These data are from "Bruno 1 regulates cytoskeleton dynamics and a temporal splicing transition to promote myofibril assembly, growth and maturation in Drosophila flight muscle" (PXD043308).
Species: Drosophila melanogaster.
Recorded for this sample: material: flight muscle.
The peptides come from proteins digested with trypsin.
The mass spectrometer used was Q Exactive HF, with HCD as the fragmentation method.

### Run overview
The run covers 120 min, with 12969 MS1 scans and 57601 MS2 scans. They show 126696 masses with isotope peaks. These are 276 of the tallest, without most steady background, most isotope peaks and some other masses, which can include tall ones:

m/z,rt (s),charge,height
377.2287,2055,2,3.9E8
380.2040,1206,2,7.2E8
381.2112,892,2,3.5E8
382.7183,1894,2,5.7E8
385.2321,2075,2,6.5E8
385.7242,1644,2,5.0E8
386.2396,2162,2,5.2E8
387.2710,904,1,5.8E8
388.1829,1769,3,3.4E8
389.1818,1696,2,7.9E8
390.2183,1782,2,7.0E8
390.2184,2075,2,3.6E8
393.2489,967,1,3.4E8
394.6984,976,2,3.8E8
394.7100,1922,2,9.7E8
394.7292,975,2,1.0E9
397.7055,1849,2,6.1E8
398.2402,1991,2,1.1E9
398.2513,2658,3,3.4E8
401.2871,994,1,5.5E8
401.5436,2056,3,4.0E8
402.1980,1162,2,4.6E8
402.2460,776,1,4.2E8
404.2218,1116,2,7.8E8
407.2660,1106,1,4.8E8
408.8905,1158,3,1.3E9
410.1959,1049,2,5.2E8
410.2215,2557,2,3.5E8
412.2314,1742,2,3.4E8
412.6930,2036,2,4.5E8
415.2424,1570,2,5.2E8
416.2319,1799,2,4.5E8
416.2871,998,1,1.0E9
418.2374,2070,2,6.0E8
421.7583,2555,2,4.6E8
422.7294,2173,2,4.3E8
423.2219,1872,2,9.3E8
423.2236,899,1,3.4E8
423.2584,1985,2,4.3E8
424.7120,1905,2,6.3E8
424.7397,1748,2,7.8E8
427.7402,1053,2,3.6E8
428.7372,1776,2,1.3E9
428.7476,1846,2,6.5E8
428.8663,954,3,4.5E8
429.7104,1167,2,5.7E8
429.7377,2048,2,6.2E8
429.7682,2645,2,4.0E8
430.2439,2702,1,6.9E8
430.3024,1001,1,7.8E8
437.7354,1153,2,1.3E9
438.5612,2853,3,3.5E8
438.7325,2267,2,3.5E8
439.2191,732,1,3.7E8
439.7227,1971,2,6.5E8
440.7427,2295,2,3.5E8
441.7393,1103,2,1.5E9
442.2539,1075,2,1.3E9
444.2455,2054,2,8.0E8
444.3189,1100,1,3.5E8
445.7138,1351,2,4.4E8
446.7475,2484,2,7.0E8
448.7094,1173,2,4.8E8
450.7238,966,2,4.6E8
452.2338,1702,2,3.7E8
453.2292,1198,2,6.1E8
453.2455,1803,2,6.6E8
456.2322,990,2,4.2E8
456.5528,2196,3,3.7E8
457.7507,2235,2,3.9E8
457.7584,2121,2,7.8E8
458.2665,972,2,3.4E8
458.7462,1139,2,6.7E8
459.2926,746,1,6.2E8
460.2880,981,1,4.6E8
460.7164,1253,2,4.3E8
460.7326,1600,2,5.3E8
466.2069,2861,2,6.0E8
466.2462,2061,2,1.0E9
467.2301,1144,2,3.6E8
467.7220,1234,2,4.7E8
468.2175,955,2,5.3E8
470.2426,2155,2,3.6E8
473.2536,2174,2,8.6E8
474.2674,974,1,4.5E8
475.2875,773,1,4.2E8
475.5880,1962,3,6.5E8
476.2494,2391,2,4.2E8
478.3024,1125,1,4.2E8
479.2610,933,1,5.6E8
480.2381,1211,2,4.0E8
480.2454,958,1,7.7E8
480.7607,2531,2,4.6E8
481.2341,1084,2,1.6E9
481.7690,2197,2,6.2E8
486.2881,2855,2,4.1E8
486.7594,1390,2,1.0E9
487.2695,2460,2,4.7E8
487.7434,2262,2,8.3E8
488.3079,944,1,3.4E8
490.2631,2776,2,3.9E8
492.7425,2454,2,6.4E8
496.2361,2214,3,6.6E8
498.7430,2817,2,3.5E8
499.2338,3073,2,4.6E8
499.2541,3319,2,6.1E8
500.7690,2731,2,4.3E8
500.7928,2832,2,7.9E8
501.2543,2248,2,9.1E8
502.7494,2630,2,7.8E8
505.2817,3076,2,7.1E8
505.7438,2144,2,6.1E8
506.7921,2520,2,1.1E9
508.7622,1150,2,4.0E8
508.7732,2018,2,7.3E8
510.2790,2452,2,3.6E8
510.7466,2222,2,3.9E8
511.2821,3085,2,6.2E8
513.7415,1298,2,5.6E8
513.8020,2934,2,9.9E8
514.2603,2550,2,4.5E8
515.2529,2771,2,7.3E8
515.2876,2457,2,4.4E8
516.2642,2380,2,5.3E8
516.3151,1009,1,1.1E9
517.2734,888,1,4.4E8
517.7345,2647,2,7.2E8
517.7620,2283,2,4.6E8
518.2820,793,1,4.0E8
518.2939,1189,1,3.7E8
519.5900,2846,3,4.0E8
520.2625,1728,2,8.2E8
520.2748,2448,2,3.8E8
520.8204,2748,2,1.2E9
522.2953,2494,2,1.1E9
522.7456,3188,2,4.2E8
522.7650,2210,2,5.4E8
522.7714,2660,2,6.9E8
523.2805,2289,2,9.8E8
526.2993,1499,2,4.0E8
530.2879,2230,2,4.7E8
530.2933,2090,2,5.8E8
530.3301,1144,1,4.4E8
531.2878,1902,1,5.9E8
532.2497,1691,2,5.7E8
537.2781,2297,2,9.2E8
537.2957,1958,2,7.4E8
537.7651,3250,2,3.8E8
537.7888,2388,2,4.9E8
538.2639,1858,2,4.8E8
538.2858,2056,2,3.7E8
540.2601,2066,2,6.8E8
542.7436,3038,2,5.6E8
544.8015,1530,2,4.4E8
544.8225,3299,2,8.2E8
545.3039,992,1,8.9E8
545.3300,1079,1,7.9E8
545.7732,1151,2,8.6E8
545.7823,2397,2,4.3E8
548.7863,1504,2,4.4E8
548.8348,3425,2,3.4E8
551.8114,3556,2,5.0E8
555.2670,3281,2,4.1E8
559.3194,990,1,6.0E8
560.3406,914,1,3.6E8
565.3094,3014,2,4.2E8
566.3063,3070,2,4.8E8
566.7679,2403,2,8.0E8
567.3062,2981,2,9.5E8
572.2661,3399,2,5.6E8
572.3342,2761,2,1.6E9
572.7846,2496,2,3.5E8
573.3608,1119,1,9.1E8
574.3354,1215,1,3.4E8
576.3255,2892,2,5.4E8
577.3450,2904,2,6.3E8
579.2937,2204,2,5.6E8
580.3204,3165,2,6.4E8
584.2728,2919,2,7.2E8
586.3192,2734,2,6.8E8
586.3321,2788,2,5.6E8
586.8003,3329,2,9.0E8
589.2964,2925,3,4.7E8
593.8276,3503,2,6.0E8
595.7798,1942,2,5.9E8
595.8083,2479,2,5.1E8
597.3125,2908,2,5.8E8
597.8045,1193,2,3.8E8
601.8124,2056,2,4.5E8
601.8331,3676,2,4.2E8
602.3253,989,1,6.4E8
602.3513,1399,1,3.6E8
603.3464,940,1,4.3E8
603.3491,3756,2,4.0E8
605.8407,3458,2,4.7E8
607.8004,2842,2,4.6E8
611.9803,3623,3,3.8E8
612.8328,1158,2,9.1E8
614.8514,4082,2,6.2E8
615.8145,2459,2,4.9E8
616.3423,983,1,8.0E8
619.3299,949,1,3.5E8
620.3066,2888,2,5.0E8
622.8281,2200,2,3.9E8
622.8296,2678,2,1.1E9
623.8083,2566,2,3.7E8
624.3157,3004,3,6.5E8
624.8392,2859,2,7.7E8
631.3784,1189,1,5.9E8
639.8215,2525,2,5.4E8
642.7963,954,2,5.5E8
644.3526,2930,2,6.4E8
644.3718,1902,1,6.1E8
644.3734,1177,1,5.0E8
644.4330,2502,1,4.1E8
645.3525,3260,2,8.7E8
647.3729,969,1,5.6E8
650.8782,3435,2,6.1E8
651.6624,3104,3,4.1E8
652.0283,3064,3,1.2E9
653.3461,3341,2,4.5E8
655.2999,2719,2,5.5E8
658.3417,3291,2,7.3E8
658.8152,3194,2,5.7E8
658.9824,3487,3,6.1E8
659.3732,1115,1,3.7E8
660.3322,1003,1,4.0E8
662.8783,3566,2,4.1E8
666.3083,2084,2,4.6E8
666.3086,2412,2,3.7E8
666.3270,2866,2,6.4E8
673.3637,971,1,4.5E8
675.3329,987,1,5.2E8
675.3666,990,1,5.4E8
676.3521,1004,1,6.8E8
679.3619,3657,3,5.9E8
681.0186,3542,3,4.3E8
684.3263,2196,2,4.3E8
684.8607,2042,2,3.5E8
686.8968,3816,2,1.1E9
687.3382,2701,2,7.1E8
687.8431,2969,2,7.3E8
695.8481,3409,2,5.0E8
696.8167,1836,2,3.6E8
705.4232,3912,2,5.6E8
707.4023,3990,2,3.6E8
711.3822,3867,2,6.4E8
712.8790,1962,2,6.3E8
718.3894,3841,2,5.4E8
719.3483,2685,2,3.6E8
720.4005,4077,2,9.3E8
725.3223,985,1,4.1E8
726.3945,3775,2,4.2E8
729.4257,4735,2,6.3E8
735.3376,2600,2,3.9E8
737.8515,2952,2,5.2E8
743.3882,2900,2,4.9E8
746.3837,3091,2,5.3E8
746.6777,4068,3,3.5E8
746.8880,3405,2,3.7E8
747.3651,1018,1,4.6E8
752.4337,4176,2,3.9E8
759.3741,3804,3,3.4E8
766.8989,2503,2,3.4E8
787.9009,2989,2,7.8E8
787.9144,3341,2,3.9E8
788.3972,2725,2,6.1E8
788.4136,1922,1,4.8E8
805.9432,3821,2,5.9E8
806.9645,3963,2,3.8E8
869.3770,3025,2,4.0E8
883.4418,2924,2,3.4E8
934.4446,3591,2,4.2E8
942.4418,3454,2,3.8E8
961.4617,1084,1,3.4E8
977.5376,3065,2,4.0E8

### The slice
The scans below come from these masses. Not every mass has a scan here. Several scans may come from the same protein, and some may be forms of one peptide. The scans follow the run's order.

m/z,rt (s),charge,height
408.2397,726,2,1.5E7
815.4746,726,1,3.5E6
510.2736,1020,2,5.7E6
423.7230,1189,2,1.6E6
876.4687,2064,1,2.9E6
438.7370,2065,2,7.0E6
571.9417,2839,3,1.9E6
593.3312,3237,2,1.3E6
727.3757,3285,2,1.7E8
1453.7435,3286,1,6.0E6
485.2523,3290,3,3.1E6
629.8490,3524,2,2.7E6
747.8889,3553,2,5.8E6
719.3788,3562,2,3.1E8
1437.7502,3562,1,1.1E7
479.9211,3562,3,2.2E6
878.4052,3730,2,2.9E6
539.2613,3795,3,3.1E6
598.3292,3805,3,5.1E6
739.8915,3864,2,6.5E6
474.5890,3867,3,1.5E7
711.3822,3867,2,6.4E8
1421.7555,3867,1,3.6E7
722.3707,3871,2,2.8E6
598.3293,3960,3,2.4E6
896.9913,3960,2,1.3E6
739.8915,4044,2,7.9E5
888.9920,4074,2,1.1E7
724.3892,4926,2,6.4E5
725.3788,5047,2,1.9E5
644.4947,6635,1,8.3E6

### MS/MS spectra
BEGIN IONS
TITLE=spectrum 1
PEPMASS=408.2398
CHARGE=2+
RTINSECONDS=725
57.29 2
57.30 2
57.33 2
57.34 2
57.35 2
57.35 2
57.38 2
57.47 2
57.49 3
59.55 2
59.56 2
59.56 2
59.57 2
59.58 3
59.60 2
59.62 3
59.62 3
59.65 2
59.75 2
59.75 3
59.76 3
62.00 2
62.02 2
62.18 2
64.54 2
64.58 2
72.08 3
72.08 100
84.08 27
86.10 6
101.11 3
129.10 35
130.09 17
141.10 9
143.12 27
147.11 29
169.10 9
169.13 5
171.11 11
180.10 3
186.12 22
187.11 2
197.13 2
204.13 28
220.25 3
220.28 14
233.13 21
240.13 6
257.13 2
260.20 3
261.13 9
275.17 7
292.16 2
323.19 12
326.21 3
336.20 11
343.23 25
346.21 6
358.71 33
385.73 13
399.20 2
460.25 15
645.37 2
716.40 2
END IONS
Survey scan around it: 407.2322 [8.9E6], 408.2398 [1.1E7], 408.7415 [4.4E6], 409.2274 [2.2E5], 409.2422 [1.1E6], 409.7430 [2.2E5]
Leading candidate: VAK(cam)NAAGK - 90%
Protein: Isoform 11e of Myosin heavy chain, muscle (Mhc, P05661-13)
Assigned peaks:
ion	m/z
y1	147.11
y2	204.13
y3	275.17
y4	346.21
y5	460.25
y6	645.37
y6++	323.19
y7	716.40
y7++	358.71
b2	171.11
y1-H2O	129.10
y1-NH3	130.09
y2-H2O	186.12
y2-NH3	187.11
a2	143.12
NAA internal	257.13
V immonium	72.08
K-NH3 immonium	84.08
K immonium	101.11

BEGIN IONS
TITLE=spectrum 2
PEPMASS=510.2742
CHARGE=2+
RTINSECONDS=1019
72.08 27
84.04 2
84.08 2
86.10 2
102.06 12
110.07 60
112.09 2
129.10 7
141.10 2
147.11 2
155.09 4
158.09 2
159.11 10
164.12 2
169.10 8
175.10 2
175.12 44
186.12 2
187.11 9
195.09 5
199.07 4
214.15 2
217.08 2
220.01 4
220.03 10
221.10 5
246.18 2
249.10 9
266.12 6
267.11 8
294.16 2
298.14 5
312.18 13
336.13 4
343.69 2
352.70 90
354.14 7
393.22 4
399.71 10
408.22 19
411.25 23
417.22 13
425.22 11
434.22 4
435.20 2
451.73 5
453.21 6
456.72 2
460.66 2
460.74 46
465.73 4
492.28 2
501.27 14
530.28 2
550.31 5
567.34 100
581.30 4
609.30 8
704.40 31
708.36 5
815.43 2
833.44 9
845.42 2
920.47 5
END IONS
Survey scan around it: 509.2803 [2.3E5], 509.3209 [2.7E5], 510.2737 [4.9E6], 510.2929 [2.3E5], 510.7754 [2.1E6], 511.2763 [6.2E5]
Leading candidate: VSEHGVVHR - 99%
Protein: Small ribosomal subunit protein bS6m (mRpS6, Q9VZD5)
Assigned peaks:
ion	m/z
y1	175.12
y2	312.18
y3	411.25
y5	567.34
y6	704.40
y6++	352.70
y7	833.44
y7++	417.22
y8	920.47
y8++	460.74
b2	187.11
b4	453.21
b6	609.30
b8	845.42
y1-NH3	158.09
y5-NH3	550.31
y7-H2O	815.43
y7-H2O++	408.22
y8-H2O++	451.73
b2-H2O	169.10
b3-H2O	298.14
b4-H2O	435.20
a2	159.11
a4	425.22
a6	581.30
p-H2O++	501.27
HG internal	195.09
SE-H2O internal	199.07
SE internal	217.08
EH-H2O internal	249.10
EH internal	267.11
HGV internal	294.16
SEH-H2O internal	336.13
SEH internal	354.14
HGVV internal	393.22
V immonium	72.08
E-H2O immonium	84.04
E immonium	102.06
H immonium	110.07
R-NH3 immonium	112.09

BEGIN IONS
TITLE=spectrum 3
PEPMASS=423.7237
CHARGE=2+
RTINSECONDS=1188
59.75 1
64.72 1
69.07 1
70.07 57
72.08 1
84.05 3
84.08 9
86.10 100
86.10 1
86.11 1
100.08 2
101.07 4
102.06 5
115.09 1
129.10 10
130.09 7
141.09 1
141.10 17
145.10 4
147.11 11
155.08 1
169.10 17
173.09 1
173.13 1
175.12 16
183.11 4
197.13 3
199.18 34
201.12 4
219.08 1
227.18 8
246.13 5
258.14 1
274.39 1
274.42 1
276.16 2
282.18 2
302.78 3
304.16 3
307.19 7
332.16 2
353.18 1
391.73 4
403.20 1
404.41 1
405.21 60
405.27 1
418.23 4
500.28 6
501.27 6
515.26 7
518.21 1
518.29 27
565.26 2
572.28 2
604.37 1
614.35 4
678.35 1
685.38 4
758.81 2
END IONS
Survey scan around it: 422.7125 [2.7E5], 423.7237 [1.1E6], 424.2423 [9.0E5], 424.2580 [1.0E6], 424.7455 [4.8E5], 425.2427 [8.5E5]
Leading candidate: PAIM(ox)AAEK - 65%
Protein: Isoform 11e of Myosin heavy chain, muscle (Mhc, P05661-13), if the peptide is right
Assigned peaks:
ion	m/z
y1	147.11
y2	276.16
y4	418.23
y5	565.26
y6	678.35
b2	169.10
b3	282.18
y1-H2O	129.10
y1-NH3	130.09
y2-H2O	258.14
y5-CH4SO	501.27
y6-CH4SO	614.35
a2	141.10
p-CH4SO++	391.73
M(ox)A internal	219.08
AIM(ox) internal	332.16
P immonium	70.07
E-H2O immonium	84.05
K-NH3 immonium	84.08
L/I immonium	86.10
E immonium	102.06

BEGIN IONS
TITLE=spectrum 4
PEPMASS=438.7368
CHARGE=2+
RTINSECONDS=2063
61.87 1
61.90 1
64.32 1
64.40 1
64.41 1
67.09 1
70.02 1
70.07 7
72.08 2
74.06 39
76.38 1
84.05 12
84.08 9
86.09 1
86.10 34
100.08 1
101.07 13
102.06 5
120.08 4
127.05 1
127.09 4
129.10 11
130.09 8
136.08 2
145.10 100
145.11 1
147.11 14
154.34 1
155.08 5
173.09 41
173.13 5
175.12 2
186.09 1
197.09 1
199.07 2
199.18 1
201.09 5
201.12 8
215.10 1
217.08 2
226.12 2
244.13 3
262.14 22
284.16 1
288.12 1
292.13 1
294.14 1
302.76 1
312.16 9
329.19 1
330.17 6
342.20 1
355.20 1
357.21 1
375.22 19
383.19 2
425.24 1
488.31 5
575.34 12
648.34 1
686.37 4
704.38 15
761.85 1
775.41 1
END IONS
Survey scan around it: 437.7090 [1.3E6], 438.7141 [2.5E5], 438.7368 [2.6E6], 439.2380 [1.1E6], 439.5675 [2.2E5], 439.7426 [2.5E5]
Leading candidate: TAESILDK - 99%
Protein: Small ribosomal subunit protein bS6m (mRpS6, Q9VZD5)
Assigned peaks:
ion	m/z
y1	147.11
y2	262.14
y3	375.22
y4	488.31
y5	575.34
y6	704.38
y7	775.41
b2	173.09
y1-H2O	129.10
y1-NH3	130.09
y2-H2O	244.13
y3-H2O	357.21
y6-H2O	686.37
b2-H2O	155.08
a1	74.06
a2	145.10
SI-CO internal	173.13
ES-H2O internal	199.07
AE internal	201.09
SI internal	201.12
ES internal	217.08
AES internal	288.12
ESI-H2O internal	312.16
ESI internal	330.17
ILD internal	342.20
E-H2O immonium	84.05
K-NH3 immonium	84.08
L/I immonium	86.10
E immonium	102.06

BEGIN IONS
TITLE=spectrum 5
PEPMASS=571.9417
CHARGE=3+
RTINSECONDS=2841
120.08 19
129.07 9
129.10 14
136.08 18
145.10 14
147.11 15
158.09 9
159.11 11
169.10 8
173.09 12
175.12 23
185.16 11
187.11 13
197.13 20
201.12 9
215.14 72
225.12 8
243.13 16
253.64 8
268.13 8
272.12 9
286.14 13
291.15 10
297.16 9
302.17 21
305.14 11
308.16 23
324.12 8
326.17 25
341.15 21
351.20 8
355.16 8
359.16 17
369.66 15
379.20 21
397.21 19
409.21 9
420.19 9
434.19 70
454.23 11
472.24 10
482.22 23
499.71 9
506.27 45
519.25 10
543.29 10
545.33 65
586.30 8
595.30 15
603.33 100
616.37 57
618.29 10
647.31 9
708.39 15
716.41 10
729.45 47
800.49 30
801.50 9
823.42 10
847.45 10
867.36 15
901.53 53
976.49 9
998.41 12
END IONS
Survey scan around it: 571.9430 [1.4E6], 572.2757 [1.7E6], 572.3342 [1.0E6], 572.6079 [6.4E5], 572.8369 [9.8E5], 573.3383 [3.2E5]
Leading candidate: PC(cam)TLHEEMLPPAYR - 99%
Protein: Small ribosomal subunit protein bS6m (mRpS6, Q9VZD5)
Assigned peaks:
ion	m/z
y1	175.12
y4	506.27
y4++	253.64
y5	603.33
y5++	302.17
y6	716.41
y7	847.45
y8	976.49
b5++	305.14
b6++	369.66
b7	867.36
b7++	434.19
b8	998.41
b8++	499.71
y1-NH3	158.09
y5-NH3	586.30
Y immonium	136.08

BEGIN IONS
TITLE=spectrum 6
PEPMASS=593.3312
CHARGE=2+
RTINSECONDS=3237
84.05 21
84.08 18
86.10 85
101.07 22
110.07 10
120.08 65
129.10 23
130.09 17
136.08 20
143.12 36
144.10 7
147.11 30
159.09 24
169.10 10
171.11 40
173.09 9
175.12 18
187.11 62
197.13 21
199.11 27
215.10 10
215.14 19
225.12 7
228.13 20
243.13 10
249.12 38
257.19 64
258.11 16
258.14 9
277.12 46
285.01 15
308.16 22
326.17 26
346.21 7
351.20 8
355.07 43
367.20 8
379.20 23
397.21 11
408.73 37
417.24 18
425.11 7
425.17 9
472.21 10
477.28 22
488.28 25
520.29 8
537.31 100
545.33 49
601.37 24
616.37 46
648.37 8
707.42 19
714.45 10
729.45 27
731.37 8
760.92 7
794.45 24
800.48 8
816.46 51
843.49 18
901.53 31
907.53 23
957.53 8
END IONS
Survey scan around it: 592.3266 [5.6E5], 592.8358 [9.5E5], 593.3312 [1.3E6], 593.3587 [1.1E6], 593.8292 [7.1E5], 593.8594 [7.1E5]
Leading candidate: DVQEIIAAAQK - 90%
Protein: Small ribosomal subunit protein bS6m (mRpS6, Q9VZD5)
Assigned peaks:
ion	m/z
y1	147.11
y3	346.21
y4	417.24
y5	488.28
y6	601.37
y7	714.45
y8	843.49
b2	215.10
b4	472.21
y1-H2O	129.10
y1-NH3	130.09
y2-NH3	258.14
y9-H2O++	477.28
a2	187.11
E-H2O immonium	84.05
K-NH3 immonium	84.08
L/I immonium	86.10
Q immonium	101.07

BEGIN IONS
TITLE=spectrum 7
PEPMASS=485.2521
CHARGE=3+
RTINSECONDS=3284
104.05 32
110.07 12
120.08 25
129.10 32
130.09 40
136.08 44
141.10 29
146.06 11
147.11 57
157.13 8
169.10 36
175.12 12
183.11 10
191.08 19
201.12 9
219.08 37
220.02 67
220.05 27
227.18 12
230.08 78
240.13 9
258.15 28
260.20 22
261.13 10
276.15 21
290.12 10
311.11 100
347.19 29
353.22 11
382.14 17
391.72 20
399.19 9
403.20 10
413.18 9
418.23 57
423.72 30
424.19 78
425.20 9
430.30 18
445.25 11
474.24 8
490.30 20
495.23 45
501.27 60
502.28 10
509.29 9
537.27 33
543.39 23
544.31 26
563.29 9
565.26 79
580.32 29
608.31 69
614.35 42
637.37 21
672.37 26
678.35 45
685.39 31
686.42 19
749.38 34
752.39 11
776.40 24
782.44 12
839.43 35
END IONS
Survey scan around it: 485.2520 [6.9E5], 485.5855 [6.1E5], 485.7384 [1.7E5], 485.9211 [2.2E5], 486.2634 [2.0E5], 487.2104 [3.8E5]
Leading candidate: YM(ox)ILAPAIM(ox)AAEK - 99%
Protein: Isoform 11e of Myosin heavy chain, muscle (Mhc, P05661-13)
Assigned peaks:
ion	m/z
y1	147.11
y2	276.15
y3	347.19
y4	418.23
y5	565.26
y6	678.35
y7	749.38
y8++	423.72
b2	311.11
b3	424.19
b4	537.27
b5	608.31
b7	776.40
y1-H2O	129.10
y1-NH3	130.09
y2-H2O	258.15
y5-CH4SO	501.27
y6-CH4SO	614.35
y7-CH4SO	685.39
y8-CH4SO	782.44
y8-CH4SO++	391.72
b5-CH4SO	544.31
a5	580.32
AP-CO internal	141.10
AP internal	169.10
IL internal	227.18
APA internal	240.13
M(ox)I internal	261.13
M(ox)AA internal	290.12
LAPA internal	353.22
AIM(ox)A internal	403.20
M(ox)ILA internal	445.25
M immonium	104.05
Y immonium	136.08
Probably mixed in: MSDFPFVK (2+, m/z 485.74): b2 219.08, y4 490.30, y5 637.37, y6 752.39, y7 839.43

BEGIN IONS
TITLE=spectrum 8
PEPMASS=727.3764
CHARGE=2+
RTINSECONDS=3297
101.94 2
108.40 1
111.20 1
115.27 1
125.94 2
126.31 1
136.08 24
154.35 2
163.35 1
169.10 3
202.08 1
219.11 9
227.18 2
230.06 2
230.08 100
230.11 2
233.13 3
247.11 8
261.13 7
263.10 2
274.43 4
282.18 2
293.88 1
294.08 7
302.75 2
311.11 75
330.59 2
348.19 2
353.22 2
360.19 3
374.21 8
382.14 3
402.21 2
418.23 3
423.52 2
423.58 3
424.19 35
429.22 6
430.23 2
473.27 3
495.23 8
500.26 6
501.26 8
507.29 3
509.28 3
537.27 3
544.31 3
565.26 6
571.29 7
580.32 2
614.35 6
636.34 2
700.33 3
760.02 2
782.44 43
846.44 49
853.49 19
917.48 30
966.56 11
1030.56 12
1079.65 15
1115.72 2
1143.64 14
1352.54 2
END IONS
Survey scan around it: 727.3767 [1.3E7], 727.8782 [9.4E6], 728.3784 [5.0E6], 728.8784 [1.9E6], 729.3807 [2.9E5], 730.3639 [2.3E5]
The same neutral mass as scan 7, at another charge and at about the same time. Recurring here: that scan's b2, b3, b4, y4 and y5.
Leading candidate: YM(ox)ILAPAIM(ox)AAEK - 99%
Protein: Isoform 11e of Myosin heavy chain, muscle (Mhc, P05661-13)
Assigned peaks:
ion	m/z
y4	418.23
y5	565.26
y8	846.44
y9	917.48
y10	1030.56
y11	1143.64
b2	311.11
b3	424.19
b4	537.27
y5-CH4SO	501.26
y6-CH4SO	614.35
y8-CH4SO	782.44
y10-CH4SO	966.56
y11-CH4SO	1079.65
b2-CH4SO	247.11
b3-CH4SO	360.19
b5-CH4SO	544.31
a4	509.28
AP internal	169.10
IL internal	227.18
M(ox)I-CO internal	233.13
M(ox)I internal	261.13
LAP internal	282.18
LAPA internal	353.22
M(ox)IL internal	374.21
PAIM(ox) internal	429.22
PAIM(ox)A internal	500.26
PAIM(ox)AA internal	571.29
Y immonium	136.08

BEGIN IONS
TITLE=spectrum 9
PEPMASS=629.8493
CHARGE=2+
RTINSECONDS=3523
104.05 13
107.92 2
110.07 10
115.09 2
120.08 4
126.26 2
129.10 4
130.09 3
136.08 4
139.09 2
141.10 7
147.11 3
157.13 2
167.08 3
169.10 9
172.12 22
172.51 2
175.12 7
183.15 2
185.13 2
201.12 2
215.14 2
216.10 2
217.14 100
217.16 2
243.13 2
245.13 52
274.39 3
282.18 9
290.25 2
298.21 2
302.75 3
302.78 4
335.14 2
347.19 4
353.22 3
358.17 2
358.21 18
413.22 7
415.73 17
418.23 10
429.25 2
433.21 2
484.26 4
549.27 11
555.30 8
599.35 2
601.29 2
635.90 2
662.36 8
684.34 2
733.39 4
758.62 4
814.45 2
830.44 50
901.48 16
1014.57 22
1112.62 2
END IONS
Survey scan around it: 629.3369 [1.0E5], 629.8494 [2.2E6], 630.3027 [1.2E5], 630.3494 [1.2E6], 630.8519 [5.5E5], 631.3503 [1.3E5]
Compared with scan 7, this peptide measures about 195.05 Da lighter. Shared peaks include scan 7's y1, y3 and y4.
Leading candidate: MILAPAIMAAEK - 99%
Protein: Isoform 11e of Myosin heavy chain, muscle (Mhc, P05661-13)
Assigned peaks:
ion	m/z
y1	147.11
y3	347.19
y4	418.23
y5	549.27
y6	662.36
y7	733.39
y8	830.44
y8++	415.73
y9	901.48
y10	1014.57
b2	245.13
b3	358.21
b4	429.25
y1-H2O	129.10
y1-NH3	130.09
a2	217.14
AP-CO internal	141.10
LA-CO internal	157.13
AP internal	169.10
LA internal	185.13
LAP internal	282.18
ILA internal	298.21
LAPA internal	353.22
PAIM internal	413.22
PAIMAA internal	555.30
M immonium	104.05

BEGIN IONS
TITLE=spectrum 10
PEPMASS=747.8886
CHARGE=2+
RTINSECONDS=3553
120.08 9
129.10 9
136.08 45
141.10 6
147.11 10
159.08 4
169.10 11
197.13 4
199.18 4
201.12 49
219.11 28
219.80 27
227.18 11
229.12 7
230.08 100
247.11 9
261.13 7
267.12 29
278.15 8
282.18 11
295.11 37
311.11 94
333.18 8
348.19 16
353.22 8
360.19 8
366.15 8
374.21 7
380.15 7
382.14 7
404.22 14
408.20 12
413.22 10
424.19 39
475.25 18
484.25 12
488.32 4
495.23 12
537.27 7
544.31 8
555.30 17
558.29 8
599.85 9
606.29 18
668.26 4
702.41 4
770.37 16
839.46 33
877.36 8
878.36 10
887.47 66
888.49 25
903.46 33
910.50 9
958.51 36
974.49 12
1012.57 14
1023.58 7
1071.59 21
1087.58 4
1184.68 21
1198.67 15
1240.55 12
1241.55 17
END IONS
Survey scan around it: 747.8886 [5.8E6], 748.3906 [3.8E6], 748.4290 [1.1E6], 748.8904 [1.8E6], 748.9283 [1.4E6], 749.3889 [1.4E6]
Relative to scan 8, the neutral mass is about 41.02 Da heavier. The peaks in common include scan 8's b2, b3 and b4. Moved by the same mass: that scan's y5 to 606.29, y8 to 887.47, y9 to 958.51, y10 to 1071.59, y11 to 1184.68.
Leading candidate: YM(ox)ILAPAIMAAE(cam)K - 90%
Protein: Isoform 11e of Myosin heavy chain, muscle (Mhc, P05661-13)
Assigned peaks:
ion	m/z
y1	147.11
y2	333.18
y3	404.22
y4	475.25
y5	606.29
y6++	360.19
y8	887.47
y9	958.51
y10	1071.59
y11	1184.68
b2	311.11
b3	424.19
b4	537.27
y1-H2O	129.10
b2-CH4SO	247.11
b5-CH4SO	544.31
LAP internal	282.18
LAPA internal	353.22
M(ox)IL internal	374.21
PAIM internal	413.22
PAIMAA internal	555.30
Y immonium	136.08

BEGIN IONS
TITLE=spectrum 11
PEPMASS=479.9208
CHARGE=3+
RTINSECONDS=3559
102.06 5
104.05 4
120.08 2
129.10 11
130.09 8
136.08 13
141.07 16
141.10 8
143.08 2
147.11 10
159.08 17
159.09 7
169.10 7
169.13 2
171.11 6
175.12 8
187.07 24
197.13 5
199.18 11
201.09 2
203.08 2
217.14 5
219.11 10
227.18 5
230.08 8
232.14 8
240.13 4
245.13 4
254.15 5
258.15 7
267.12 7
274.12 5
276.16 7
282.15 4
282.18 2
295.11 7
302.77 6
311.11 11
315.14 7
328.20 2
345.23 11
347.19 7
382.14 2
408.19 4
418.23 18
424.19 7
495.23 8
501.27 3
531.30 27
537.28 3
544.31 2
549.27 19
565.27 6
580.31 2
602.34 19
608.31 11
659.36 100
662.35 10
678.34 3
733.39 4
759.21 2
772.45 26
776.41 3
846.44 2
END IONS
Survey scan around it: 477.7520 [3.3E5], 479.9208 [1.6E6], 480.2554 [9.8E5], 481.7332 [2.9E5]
Relative to scan 7, this peptide measures about 15.99 Da lighter. The peaks in common include that scan's b3, b4, b5, b7, y1, y2, y3 and y4. Moved by the same mass: that scan's y5 to 549.27, y6 to 662.35, y7 to 733.39.
Leading candidate: YM(ox)ILAPAIMAAEK - 99%
Protein: Isoform 11e of Myosin heavy chain, muscle (Mhc, P05661-13)
Assigned peaks:
ion	m/z
y1	147.11
y2	276.16
y3	347.19
y4	418.23
y5	549.27
y6	662.35
y7	733.39
b2	311.11
b3	424.19
b4	537.28
b5	608.31
b7	776.41
y1-H2O	129.10
y1-NH3	130.09
y2-H2O	258.15
b5-CH4SO	544.31
a5	580.31
APA internal	240.13
MAA internal	274.12
LAP internal	282.18
E immonium	102.06
M immonium	104.05
Y immonium	136.08

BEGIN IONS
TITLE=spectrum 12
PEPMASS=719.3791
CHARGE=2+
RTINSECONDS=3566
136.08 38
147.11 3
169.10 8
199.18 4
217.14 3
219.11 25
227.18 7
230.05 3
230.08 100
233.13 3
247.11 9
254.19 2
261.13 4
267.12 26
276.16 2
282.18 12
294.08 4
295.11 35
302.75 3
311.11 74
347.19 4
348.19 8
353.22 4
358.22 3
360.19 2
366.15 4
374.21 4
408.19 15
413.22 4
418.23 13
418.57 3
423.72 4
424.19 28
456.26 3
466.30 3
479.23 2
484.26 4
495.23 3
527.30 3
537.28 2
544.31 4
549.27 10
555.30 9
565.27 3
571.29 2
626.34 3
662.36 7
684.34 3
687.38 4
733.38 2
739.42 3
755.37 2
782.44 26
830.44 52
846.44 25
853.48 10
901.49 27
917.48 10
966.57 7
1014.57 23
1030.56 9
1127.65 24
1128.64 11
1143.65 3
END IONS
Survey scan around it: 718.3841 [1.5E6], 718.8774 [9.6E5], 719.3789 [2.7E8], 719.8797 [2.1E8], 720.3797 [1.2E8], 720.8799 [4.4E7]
The same neutral mass as scan 11, in a different charge state and at about the same time. Recurring here: that scan's b3, b4, y1, y2, y3, y4, y5 and y6.
Leading candidate: YM(ox)ILAPAIMAAEK - 99%
Protein: Isoform 11e of Myosin heavy chain, muscle (Mhc, P05661-13)
Assigned peaks:
ion	m/z
y1	147.11
y2	276.16
y3	347.19
y4	418.23
y5	549.27
y6	662.36
y8	830.44
y9	901.49
y10	1014.57
y11	1127.65
b2	311.11
b3	424.19
b4	537.28
b2-CH4SO	247.11
b3-CH4SO	360.19
p-CH4SO++	687.38
AP internal	169.10
IL-CO internal	199.18
IL internal	227.18
M(ox)I-CO internal	233.13
M(ox)I internal	261.13
LAP internal	282.18
LAPA internal	353.22
M(ox)IL internal	374.21
PAIM internal	413.22
PAIMA internal	484.26
PAIMAA internal	555.30
Y immonium	136.08

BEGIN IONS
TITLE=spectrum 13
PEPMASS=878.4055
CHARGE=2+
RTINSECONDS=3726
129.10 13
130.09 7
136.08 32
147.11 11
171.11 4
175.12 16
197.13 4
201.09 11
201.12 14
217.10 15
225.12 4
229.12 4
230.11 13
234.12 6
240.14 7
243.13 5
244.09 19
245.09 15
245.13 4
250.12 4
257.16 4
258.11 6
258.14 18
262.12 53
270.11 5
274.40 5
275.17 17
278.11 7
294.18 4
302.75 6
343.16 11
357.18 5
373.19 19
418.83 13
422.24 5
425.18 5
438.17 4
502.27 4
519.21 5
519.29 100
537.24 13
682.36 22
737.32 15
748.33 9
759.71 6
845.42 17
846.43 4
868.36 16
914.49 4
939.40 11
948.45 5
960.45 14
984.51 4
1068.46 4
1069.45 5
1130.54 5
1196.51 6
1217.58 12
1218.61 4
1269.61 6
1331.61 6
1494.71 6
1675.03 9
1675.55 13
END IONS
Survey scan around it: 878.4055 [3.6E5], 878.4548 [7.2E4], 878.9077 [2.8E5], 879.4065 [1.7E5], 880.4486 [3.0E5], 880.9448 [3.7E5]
Leading candidate: FNYNSGLDYYPFQK - 99%
Protein: Small ribosomal subunit protein bS6m (mRpS6, Q9VZD5)
Assigned peaks:
ion	m/z
y1	147.11
y2	275.17
y3	422.24
y4	519.29
y5	682.36
y6	845.42
y7	960.45
y9	1130.54
y10	1217.58
y11	1331.61
y12	1494.71
b2	262.12
b3	425.18
y1-H2O	129.10
y1-NH3	130.09
y2-H2O	257.16
y2-NH3	258.14
y4-NH3	502.27
b2-NH3	245.09
a2	234.12
GL internal	171.11
LD-CO internal	201.12
LD internal	229.12
PF internal	245.13
NY-CO internal	250.12
NY internal	278.11
PFQ internal	373.19
Y immonium	136.08

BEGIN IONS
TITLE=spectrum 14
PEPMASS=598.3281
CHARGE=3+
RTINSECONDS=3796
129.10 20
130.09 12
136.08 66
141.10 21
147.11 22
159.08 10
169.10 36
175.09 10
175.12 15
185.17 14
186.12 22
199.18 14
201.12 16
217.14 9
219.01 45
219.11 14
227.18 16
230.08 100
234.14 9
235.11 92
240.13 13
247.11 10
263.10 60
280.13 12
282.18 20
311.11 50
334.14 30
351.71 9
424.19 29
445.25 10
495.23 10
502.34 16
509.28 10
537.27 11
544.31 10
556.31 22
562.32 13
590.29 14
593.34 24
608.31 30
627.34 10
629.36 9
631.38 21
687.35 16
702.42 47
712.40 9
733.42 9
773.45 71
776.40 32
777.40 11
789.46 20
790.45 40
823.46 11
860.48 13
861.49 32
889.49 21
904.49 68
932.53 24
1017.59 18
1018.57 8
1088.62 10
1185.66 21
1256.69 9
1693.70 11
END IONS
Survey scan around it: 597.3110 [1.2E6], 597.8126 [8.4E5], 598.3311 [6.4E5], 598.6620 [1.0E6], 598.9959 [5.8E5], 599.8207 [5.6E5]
Against scan 10, the neutral mass is about 298.20 Da heavier. Shared peaks include that scan's b2, b3, b4 and y1. Moved by the same mass, divided by the ion's charge: that scan's y2 to 631.38 (y5 here), y3 to 702.42 (y6 here), y4 to 773.45 (y7 here), y5 to 904.49 (y8 here), y6++ to 509.28 (y9++ here).
Leading candidate: YM(ox)ILAPAIMAAEK(cam)VAK - 70%
Protein: Isoform 11e of Myosin heavy chain, muscle (Mhc, P05661-13), if the peptide is right
Assigned peaks:
ion	m/z
y1	147.11
y4	502.34
y5	631.38
y6	702.42
y6++	351.71
y7	773.45
y8	904.49
y9	1017.59
y9++	509.28
y10	1088.62
y11	1185.66
y11++	593.34
y12	1256.69
b2	311.11
b3	424.19
b4	537.27
b5	608.31
b7	776.40
b8	889.49
y1-H2O	129.10
y1-NH3	130.09
y2-NH3	201.12
y14-NH3++	733.42
b2-CH4SO	247.11
b5-CH4SO	544.31
b6-H2O	687.35
b7-CH4SO	712.40
a8	861.49
AP-CO internal	141.10
AP internal	169.10
IL-CO internal	199.18
IL internal	227.18
APA internal	240.13
LAP internal	282.18
M(ox)ILA internal	445.25
Y immonium	136.08

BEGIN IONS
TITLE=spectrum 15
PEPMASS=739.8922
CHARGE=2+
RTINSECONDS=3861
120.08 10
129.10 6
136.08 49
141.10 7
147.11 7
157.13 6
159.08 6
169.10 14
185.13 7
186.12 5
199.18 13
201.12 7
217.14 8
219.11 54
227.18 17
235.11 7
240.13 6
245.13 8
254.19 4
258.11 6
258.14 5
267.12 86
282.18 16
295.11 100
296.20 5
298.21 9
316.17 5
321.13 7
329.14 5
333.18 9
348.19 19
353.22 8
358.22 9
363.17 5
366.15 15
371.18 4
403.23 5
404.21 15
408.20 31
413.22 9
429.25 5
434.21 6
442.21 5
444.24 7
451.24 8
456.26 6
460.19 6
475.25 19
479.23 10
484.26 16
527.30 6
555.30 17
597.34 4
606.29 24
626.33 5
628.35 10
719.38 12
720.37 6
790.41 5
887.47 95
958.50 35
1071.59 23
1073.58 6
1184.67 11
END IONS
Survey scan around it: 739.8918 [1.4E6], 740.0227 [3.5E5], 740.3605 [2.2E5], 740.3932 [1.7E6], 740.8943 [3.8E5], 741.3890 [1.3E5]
Relative to scan 10, the neutral mass is about 15.99 Da lighter. Recurring here: scan 10's y2, y3, y4, y5, y8, y9, y10 and y11. Moved by the same mass: scan 10's b2 to 295.11, b3 to 408.20.
Leading candidate: YMILAPAIMAAE(cam)K - 85%
Protein: Isoform 11e of Myosin heavy chain, muscle (Mhc, P05661-13)
Assigned peaks:
ion	m/z
y1	147.11
y2	333.18
y3	404.21
y4	475.25
y5	606.29
y6	719.38
y7	790.41
y8	887.47
y8++	444.24
y9	958.50
y10	1071.59
y11	1184.67
b2	295.11
b3	408.20
y1-H2O	129.10
a2	267.12
AP-CO internal	141.10
LA-CO internal	157.13
AP internal	169.10
LA internal	185.13
IL-CO internal	199.18
MI-CO internal	217.14
IL internal	227.18
APA internal	240.13
MI internal	245.13
AE(cam) internal	258.11
LAP internal	282.18
ILA internal	298.21
AIM internal	316.17
AAE(cam) internal	329.14
LAPA internal	353.22
MIL internal	358.22
PAIM internal	413.22
MILA internal	429.25
MAAE(cam) internal	460.19
PAIMA internal	484.26
PAIMAA internal	555.30
Y immonium	136.08

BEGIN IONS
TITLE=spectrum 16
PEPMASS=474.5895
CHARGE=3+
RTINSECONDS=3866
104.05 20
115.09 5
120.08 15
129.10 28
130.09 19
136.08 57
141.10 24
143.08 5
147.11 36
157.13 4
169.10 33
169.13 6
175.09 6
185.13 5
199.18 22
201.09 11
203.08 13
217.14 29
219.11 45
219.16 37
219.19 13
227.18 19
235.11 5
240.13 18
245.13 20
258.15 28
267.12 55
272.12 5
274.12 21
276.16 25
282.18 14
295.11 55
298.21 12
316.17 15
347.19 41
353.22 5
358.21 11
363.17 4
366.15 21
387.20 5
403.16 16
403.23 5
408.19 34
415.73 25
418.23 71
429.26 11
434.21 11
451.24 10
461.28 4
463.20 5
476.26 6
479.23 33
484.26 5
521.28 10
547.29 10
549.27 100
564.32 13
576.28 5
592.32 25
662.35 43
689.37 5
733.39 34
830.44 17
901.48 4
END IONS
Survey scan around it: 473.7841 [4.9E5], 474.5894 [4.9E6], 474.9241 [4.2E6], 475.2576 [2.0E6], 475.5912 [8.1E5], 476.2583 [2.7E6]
Against scan 15, the neutral mass is about 57.02 Da lighter. The peaks in common include that scan's b2, b3 and y1. Shifted by that mass: scan 15's y2 to 276.16, y3 to 347.19, y4 to 418.23, y5 to 549.27, y6 to 662.35.
Leading candidate: YMILAPAIMAAEK - 99%
Protein: Isoform 11e of Myosin heavy chain, muscle (Mhc, P05661-13)
Assigned peaks:
ion	m/z
y1	147.11
y2	276.16
y3	347.19
y4	418.23
y5	549.27
y6	662.35
y7	733.39
y8	830.44
y8++	415.73
y9	901.48
y11++	564.32
b2	295.11
b3	408.19
b4	521.28
b5	592.32
b6	689.37
y1-H2O	129.10
y1-NH3	130.09
y2-H2O	258.15
a2	267.12
AA-CO internal	115.09
AP-CO internal	141.10
AA internal	143.08
LA-CO internal	157.13
AP internal	169.10
MA-CO internal	175.09
LA internal	185.13
IL-CO internal	199.18
AE internal	201.09
MA internal	203.08
MI-CO internal	217.14
IL internal	227.18
APA internal	240.13
MI internal	245.13
AAE internal	272.12
MAA internal	274.12
LAP internal	282.18
ILA internal	298.21
AIM internal	316.17
LAPA internal	353.22
MIL internal	358.21
MAAE internal	403.16
MILA internal	429.26
PAIMA internal	484.26
M immonium	104.05
Y immonium	136.08

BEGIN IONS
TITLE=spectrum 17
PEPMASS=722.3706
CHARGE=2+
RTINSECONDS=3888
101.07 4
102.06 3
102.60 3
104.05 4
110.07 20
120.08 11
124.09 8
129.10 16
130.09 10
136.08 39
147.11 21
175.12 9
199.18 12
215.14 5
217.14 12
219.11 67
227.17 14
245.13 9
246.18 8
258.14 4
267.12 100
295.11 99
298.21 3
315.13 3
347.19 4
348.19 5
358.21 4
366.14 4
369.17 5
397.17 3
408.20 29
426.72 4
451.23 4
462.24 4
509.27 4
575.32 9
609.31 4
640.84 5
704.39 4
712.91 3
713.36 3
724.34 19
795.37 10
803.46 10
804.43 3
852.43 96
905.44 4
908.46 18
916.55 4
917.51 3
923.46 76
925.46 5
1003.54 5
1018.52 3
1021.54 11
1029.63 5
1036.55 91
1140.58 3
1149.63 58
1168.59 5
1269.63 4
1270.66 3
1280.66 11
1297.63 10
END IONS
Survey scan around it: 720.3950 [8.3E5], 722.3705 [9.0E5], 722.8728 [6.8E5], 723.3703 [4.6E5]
Against scan 16, the neutral mass is about 21.98 Da heavier. Shared peaks include that scan's b2, b3 and y1. Shifted by that mass, divided by the ion's charge: that scan's y3 to 369.17, y8 to 852.43, y8++ to 426.72, y9 to 923.46, y11++ to 575.32.
Leading candidate: YMILAPAIMAAEK + a sodium ion in place of a proton (+21.982 Da) (site open) - 90%
Protein: Isoform 11e of Myosin heavy chain, muscle (Mhc, P05661-13)
Assigned peaks:
ion	m/z
y1	147.11
y3	369.17
y8	852.43
y8++	426.72
y9	923.46
y9++	462.24
y10	1036.55
y11	1149.63
y11++	575.32
y12	1280.66
y12++	640.84
b2	295.11
b3	408.20
b12	1297.63
y1-H2O	129.10
y1-NH3	130.09
a2	267.12
p-H2O++	713.36
IL-CO internal	199.18
MI-CO internal	217.14
IL internal	227.17
MI internal	245.13
ILA internal	298.21
MIL internal	358.21
M immonium	104.05
Y immonium	136.08

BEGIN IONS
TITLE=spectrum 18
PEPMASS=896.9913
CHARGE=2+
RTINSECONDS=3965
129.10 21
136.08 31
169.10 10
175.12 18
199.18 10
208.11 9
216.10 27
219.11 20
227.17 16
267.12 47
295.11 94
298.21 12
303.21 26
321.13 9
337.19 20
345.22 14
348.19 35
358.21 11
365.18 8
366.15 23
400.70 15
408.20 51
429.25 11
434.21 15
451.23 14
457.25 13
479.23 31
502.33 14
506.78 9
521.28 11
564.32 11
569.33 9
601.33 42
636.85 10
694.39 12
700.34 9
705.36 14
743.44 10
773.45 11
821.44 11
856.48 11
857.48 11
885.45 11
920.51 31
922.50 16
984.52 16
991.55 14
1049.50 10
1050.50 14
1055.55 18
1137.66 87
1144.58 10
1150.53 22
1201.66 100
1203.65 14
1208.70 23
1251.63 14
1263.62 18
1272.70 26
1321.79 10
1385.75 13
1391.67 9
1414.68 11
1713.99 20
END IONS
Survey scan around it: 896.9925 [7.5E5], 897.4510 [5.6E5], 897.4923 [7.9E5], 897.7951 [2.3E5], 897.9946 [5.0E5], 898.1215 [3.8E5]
Leading candidate: YMILAPAIM(ox)AAEK(cam)VAK - 40%
Protein: Isoform 11e of Myosin heavy chain, muscle (Mhc, P05661-13), if the peptide is right
Assigned peaks:
ion	m/z
y4	502.33
y7	773.45
y11	1201.66
y11++	601.33
y12	1272.70
y12++	636.85
b2	295.11
b3	408.20
b4	521.28
y1-H2O	129.10
y8-CH4SO	856.48
y11-CH4SO	1137.66
y11-CH4SO++	569.33
y12-CH4SO	1208.70
y13-CH4SO	1321.79
b11-H2O	1144.58
a2	267.12
ILA internal	298.21
MIL internal	358.21
MILA internal	429.25
Y immonium	136.08
y8-CH4SO isotope	857.48

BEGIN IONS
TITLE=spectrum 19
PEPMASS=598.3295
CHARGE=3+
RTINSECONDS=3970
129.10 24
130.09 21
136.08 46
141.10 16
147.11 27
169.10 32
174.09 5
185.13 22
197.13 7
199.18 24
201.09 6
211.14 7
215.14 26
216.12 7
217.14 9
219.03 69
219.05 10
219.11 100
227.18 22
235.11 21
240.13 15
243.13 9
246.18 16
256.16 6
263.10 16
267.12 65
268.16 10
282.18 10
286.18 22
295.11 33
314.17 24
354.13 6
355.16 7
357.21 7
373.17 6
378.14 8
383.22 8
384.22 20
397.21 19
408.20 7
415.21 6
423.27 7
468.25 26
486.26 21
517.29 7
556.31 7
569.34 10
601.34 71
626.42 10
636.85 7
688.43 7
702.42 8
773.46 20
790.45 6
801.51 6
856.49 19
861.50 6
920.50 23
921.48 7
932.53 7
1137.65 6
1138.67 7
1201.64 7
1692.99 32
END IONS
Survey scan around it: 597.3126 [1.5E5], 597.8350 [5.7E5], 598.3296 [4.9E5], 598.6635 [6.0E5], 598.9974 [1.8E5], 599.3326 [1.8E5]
Against scan 10, the neutral mass is about 298.20 Da heavier. Shared peaks include that scan's y1. Moved by the same mass: that scan's y3 to 702.42 (y6 here), y4 to 773.46 (y7 here).
Leading candidate: YMILAPAIM(ox)AAEK(cam)VAK - 60%; YMILAPAIM(ox)AAE(cam)KVAK - 10%
Same sequence; the site is what is uncertain.
Protein: Isoform 11e of Myosin heavy chain, muscle (Mhc, P05661-13), if the peptide is right
Assigned peaks, assuming the first:
ion	m/z
y1	147.11
y6	702.42
y7	773.46
y8	920.50
y9++	517.29
y11	1201.64
y11++	601.34
y12++	636.85
b2	295.11
b3	408.20
y1-H2O	129.10
y1-NH3	130.09
y8-CH4SO	856.49
y11-CH4SO++	569.34
a2	267.12
APA internal	240.13
LAP internal	282.18
Y immonium	136.08

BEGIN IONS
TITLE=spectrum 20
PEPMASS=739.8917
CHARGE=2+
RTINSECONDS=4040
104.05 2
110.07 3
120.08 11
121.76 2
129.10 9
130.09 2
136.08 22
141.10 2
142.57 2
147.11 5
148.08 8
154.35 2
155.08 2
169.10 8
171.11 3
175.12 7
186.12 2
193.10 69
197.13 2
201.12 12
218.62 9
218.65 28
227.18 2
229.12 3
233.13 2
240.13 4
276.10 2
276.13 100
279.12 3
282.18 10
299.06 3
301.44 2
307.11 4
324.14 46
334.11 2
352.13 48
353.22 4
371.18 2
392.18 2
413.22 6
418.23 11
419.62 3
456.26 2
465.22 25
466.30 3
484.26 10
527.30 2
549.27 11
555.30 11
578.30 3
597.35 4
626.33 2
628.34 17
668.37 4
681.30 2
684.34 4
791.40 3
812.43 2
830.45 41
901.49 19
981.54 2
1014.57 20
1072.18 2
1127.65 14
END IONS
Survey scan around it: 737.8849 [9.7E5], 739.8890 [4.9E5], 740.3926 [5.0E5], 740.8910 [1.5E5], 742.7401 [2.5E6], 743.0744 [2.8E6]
Relative to scan 16, the neutral mass is about 57.02 Da heavier. Shared peaks include scan 16's y1, y4, y5, y8 and y9. Moved by the same mass: that scan's b2 to 352.13, b3 to 465.22, b4 to 578.30.
Leading candidate: (cam)-YMILAPAIMAAEK - 70%
Protein: Isoform 11e of Myosin heavy chain, muscle (Mhc, P05661-13), if the peptide is right
Assigned peaks:
ion	m/z
y1	147.11
y4	418.23
y5	549.27
y8	830.45
y9	901.49
y10	1014.57
y11	1127.65
b2	352.13
b3	465.22
b4	578.30
y1-H2O	129.10
y1-NH3	130.09
y8-H2O	812.43
a1	193.10
a2	324.14
AP-CO internal	141.10
AP internal	169.10
IL internal	227.18
APA internal	240.13
LAP internal	282.18
LAPA internal	353.22
PAIM internal	413.22
PAIMA internal	484.26
PAIMAA internal	555.30
M immonium	104.05
Y immonium	136.08

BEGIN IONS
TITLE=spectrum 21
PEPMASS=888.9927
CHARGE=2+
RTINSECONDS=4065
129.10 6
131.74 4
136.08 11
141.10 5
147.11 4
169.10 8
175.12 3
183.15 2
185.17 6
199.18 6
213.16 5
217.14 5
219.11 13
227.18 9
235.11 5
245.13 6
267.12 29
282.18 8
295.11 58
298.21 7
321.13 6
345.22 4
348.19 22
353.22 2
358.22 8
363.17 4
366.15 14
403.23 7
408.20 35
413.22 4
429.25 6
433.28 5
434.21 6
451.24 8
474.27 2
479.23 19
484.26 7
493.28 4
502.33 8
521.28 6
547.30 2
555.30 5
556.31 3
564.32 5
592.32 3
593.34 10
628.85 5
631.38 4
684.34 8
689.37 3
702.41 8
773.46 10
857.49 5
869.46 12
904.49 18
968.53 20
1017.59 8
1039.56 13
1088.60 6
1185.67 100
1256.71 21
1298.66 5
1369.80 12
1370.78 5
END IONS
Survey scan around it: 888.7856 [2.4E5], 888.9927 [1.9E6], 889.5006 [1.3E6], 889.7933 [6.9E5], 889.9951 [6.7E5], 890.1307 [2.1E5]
Against scan 15, this peptide measures about 298.20 Da heavier. Recurring here: scan 15's b2, b3 and y1. Shifted by that mass: scan 15's y2 to 631.38 (y5 here), y3 to 702.41 (y6 here), y4 to 773.46 (y7 here), y5 to 904.49 (y8 here), y6 to 1017.59 (y9 here).
Leading candidate: YMILAPAIMAAEK(cam)VAK - 70%
Protein: Isoform 11e of Myosin heavy chain, muscle (Mhc, P05661-13), if the peptide is right
Assigned peaks:
ion	m/z
y1	147.11
y4	502.33
y5	631.38
y6	702.41
y7	773.46
y8	904.49
y9	1017.59
y10	1088.60
y11	1185.67
y11++	593.34
y12	1256.71
y12++	628.85
y13	1369.80
b2	295.11
b3	408.20
b4	521.28
b5	592.32
b6	689.37
y1-H2O	129.10
a2	267.12
a4	493.28
a5	564.32
AP-CO internal	141.10
AP internal	169.10
IL-CO internal	199.18
MI-CO internal	217.14
IL internal	227.18
MI internal	245.13
LAP internal	282.18
ILA internal	298.21
LAPA internal	353.22
MIL internal	358.22
PAIM internal	413.22
MILA internal	429.25
PAIMA internal	484.26
PAIMAA internal	555.30
Y immonium	136.08

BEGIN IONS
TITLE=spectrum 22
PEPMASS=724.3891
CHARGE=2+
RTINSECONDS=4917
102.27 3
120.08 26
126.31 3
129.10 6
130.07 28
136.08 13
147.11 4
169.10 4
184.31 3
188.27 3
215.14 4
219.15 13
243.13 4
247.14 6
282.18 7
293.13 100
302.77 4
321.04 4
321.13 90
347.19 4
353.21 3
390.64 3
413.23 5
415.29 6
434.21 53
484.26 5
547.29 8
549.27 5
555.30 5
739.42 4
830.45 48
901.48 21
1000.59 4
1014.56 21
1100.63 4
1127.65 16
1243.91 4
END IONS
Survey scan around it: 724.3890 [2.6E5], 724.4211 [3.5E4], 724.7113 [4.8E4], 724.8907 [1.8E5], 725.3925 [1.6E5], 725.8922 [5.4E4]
Against scan 16, the neutral mass is about 26.02 Da heavier. The peaks in common include scan 16's y1, y3, y5, y8 and y9. Shifted by that mass: that scan's b2 to 321.13, b3 to 434.21, b4 to 547.29.
Leading candidate: (+26)-YMILAPAIMAAEK - 85%
Protein: Isoform 11e of Myosin heavy chain, muscle (Mhc, P05661-13)
Assigned peaks:
ion	m/z
y1	147.11
y3	347.19
y5	549.27
y8	830.45
y9	901.48
y10	1014.56
y11	1127.65
b2	321.13
b3	434.21
b4	547.29
y1-H2O	129.10
a2	293.13
AP internal	169.10
LAP internal	282.18
PAIMA internal	484.26
PAIMAA internal	555.30
Y immonium	136.08

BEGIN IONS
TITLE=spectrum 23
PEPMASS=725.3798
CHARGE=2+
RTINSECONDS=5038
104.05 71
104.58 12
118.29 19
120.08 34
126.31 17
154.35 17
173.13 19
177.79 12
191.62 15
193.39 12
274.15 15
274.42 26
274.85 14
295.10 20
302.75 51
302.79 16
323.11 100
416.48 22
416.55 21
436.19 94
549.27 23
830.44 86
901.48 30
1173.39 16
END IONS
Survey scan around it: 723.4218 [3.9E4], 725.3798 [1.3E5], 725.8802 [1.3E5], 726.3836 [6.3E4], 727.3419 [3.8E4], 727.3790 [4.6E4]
Leading candidate: (fo)-YMILAPAIMAAEK - 40%
Protein: Isoform 11e of Myosin heavy chain, muscle (Mhc, P05661-13), if the peptide is right
Assigned peaks:
ion	m/z
y8	830.44
b2	323.11
b3	436.19
b4	549.27
b8	901.48
M immonium	104.05

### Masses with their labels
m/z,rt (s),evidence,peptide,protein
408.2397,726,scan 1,VAK(cam)NAAGK,Mhc
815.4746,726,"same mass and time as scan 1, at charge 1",VAK(cam)NAAGK,Mhc
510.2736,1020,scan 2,VSEHGVVHR,mRpS6
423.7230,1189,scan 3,PAIM(ox)AAEK (uncertain),"Mhc, if the peptide is right"
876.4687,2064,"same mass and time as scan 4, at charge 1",TAESILDK,mRpS6
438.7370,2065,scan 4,TAESILDK,mRpS6
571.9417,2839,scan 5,PC(cam)TLHEEMLPPAYR,mRpS6
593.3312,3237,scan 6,DVQEIIAAAQK,mRpS6
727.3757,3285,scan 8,YM(ox)ILAPAIM(ox)AAEK,Mhc
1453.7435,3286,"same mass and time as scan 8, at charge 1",YM(ox)ILAPAIM(ox)AAEK,Mhc
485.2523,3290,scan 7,YM(ox)ILAPAIM(ox)AAEK,Mhc
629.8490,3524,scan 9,MILAPAIMAAEK,Mhc
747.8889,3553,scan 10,YM(ox)ILAPAIMAAE(cam)K,Mhc
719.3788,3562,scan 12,YM(ox)ILAPAIMAAEK,Mhc
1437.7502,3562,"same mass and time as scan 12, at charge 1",YM(ox)ILAPAIMAAEK,Mhc
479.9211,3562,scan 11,YM(ox)ILAPAIMAAEK,Mhc
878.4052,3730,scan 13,FNYNSGLDYYPFQK,mRpS6
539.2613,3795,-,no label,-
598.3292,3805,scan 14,YM(ox)ILAPAIMAAEK(cam)VAK (uncertain),"Mhc, if the peptide is right"
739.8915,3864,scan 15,YMILAPAIMAAE(cam)K,Mhc
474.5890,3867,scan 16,YMILAPAIMAAEK,Mhc
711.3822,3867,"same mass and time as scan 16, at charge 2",YMILAPAIMAAEK,Mhc
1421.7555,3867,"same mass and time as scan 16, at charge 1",YMILAPAIMAAEK,Mhc
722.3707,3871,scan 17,"YMILAPAIMAAEK and a sodium ion in place of a proton (+21.982 Da), position not fixed by the fragments",Mhc
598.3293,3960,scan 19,YMILAPAIM(ox)AAEK(cam)VAK (uncertain),"Mhc, if the peptide is right"
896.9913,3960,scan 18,YMILAPAIM(ox)AAEK(cam)VAK (only a guess),"Mhc, if the peptide is right"
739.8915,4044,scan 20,(cam)-YMILAPAIMAAEK (uncertain),"Mhc, if the peptide is right"
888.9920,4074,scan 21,YMILAPAIMAAEK(cam)VAK (uncertain),"Mhc, if the peptide is right"
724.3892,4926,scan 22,(+26)-YMILAPAIMAAEK,Mhc
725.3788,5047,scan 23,(fo)-YMILAPAIMAAEK (only a guess),"Mhc, if the peptide is right"
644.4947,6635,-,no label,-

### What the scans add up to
- Scans 1, 7, 8, 9, 10, 11, 12, 15, 16, 17 and 22: 3 peptides of Isoform 11e of Myosin heavy chain, muscle (Mhc, P05661-13). These scans cover residues 723-743 of its 1962 residues. Scans 3, 14, 18, 19, 20, 21 and 23 may belong here too.
- Scans 2, 4, 5, 6 and 13: 5 peptides of Small ribosomal subunit protein bS6m (mRpS6, Q9VZD5). These scans cover residues 25-32, 51-59, 103-116, 118-128 and 134-147 of its 147 residues.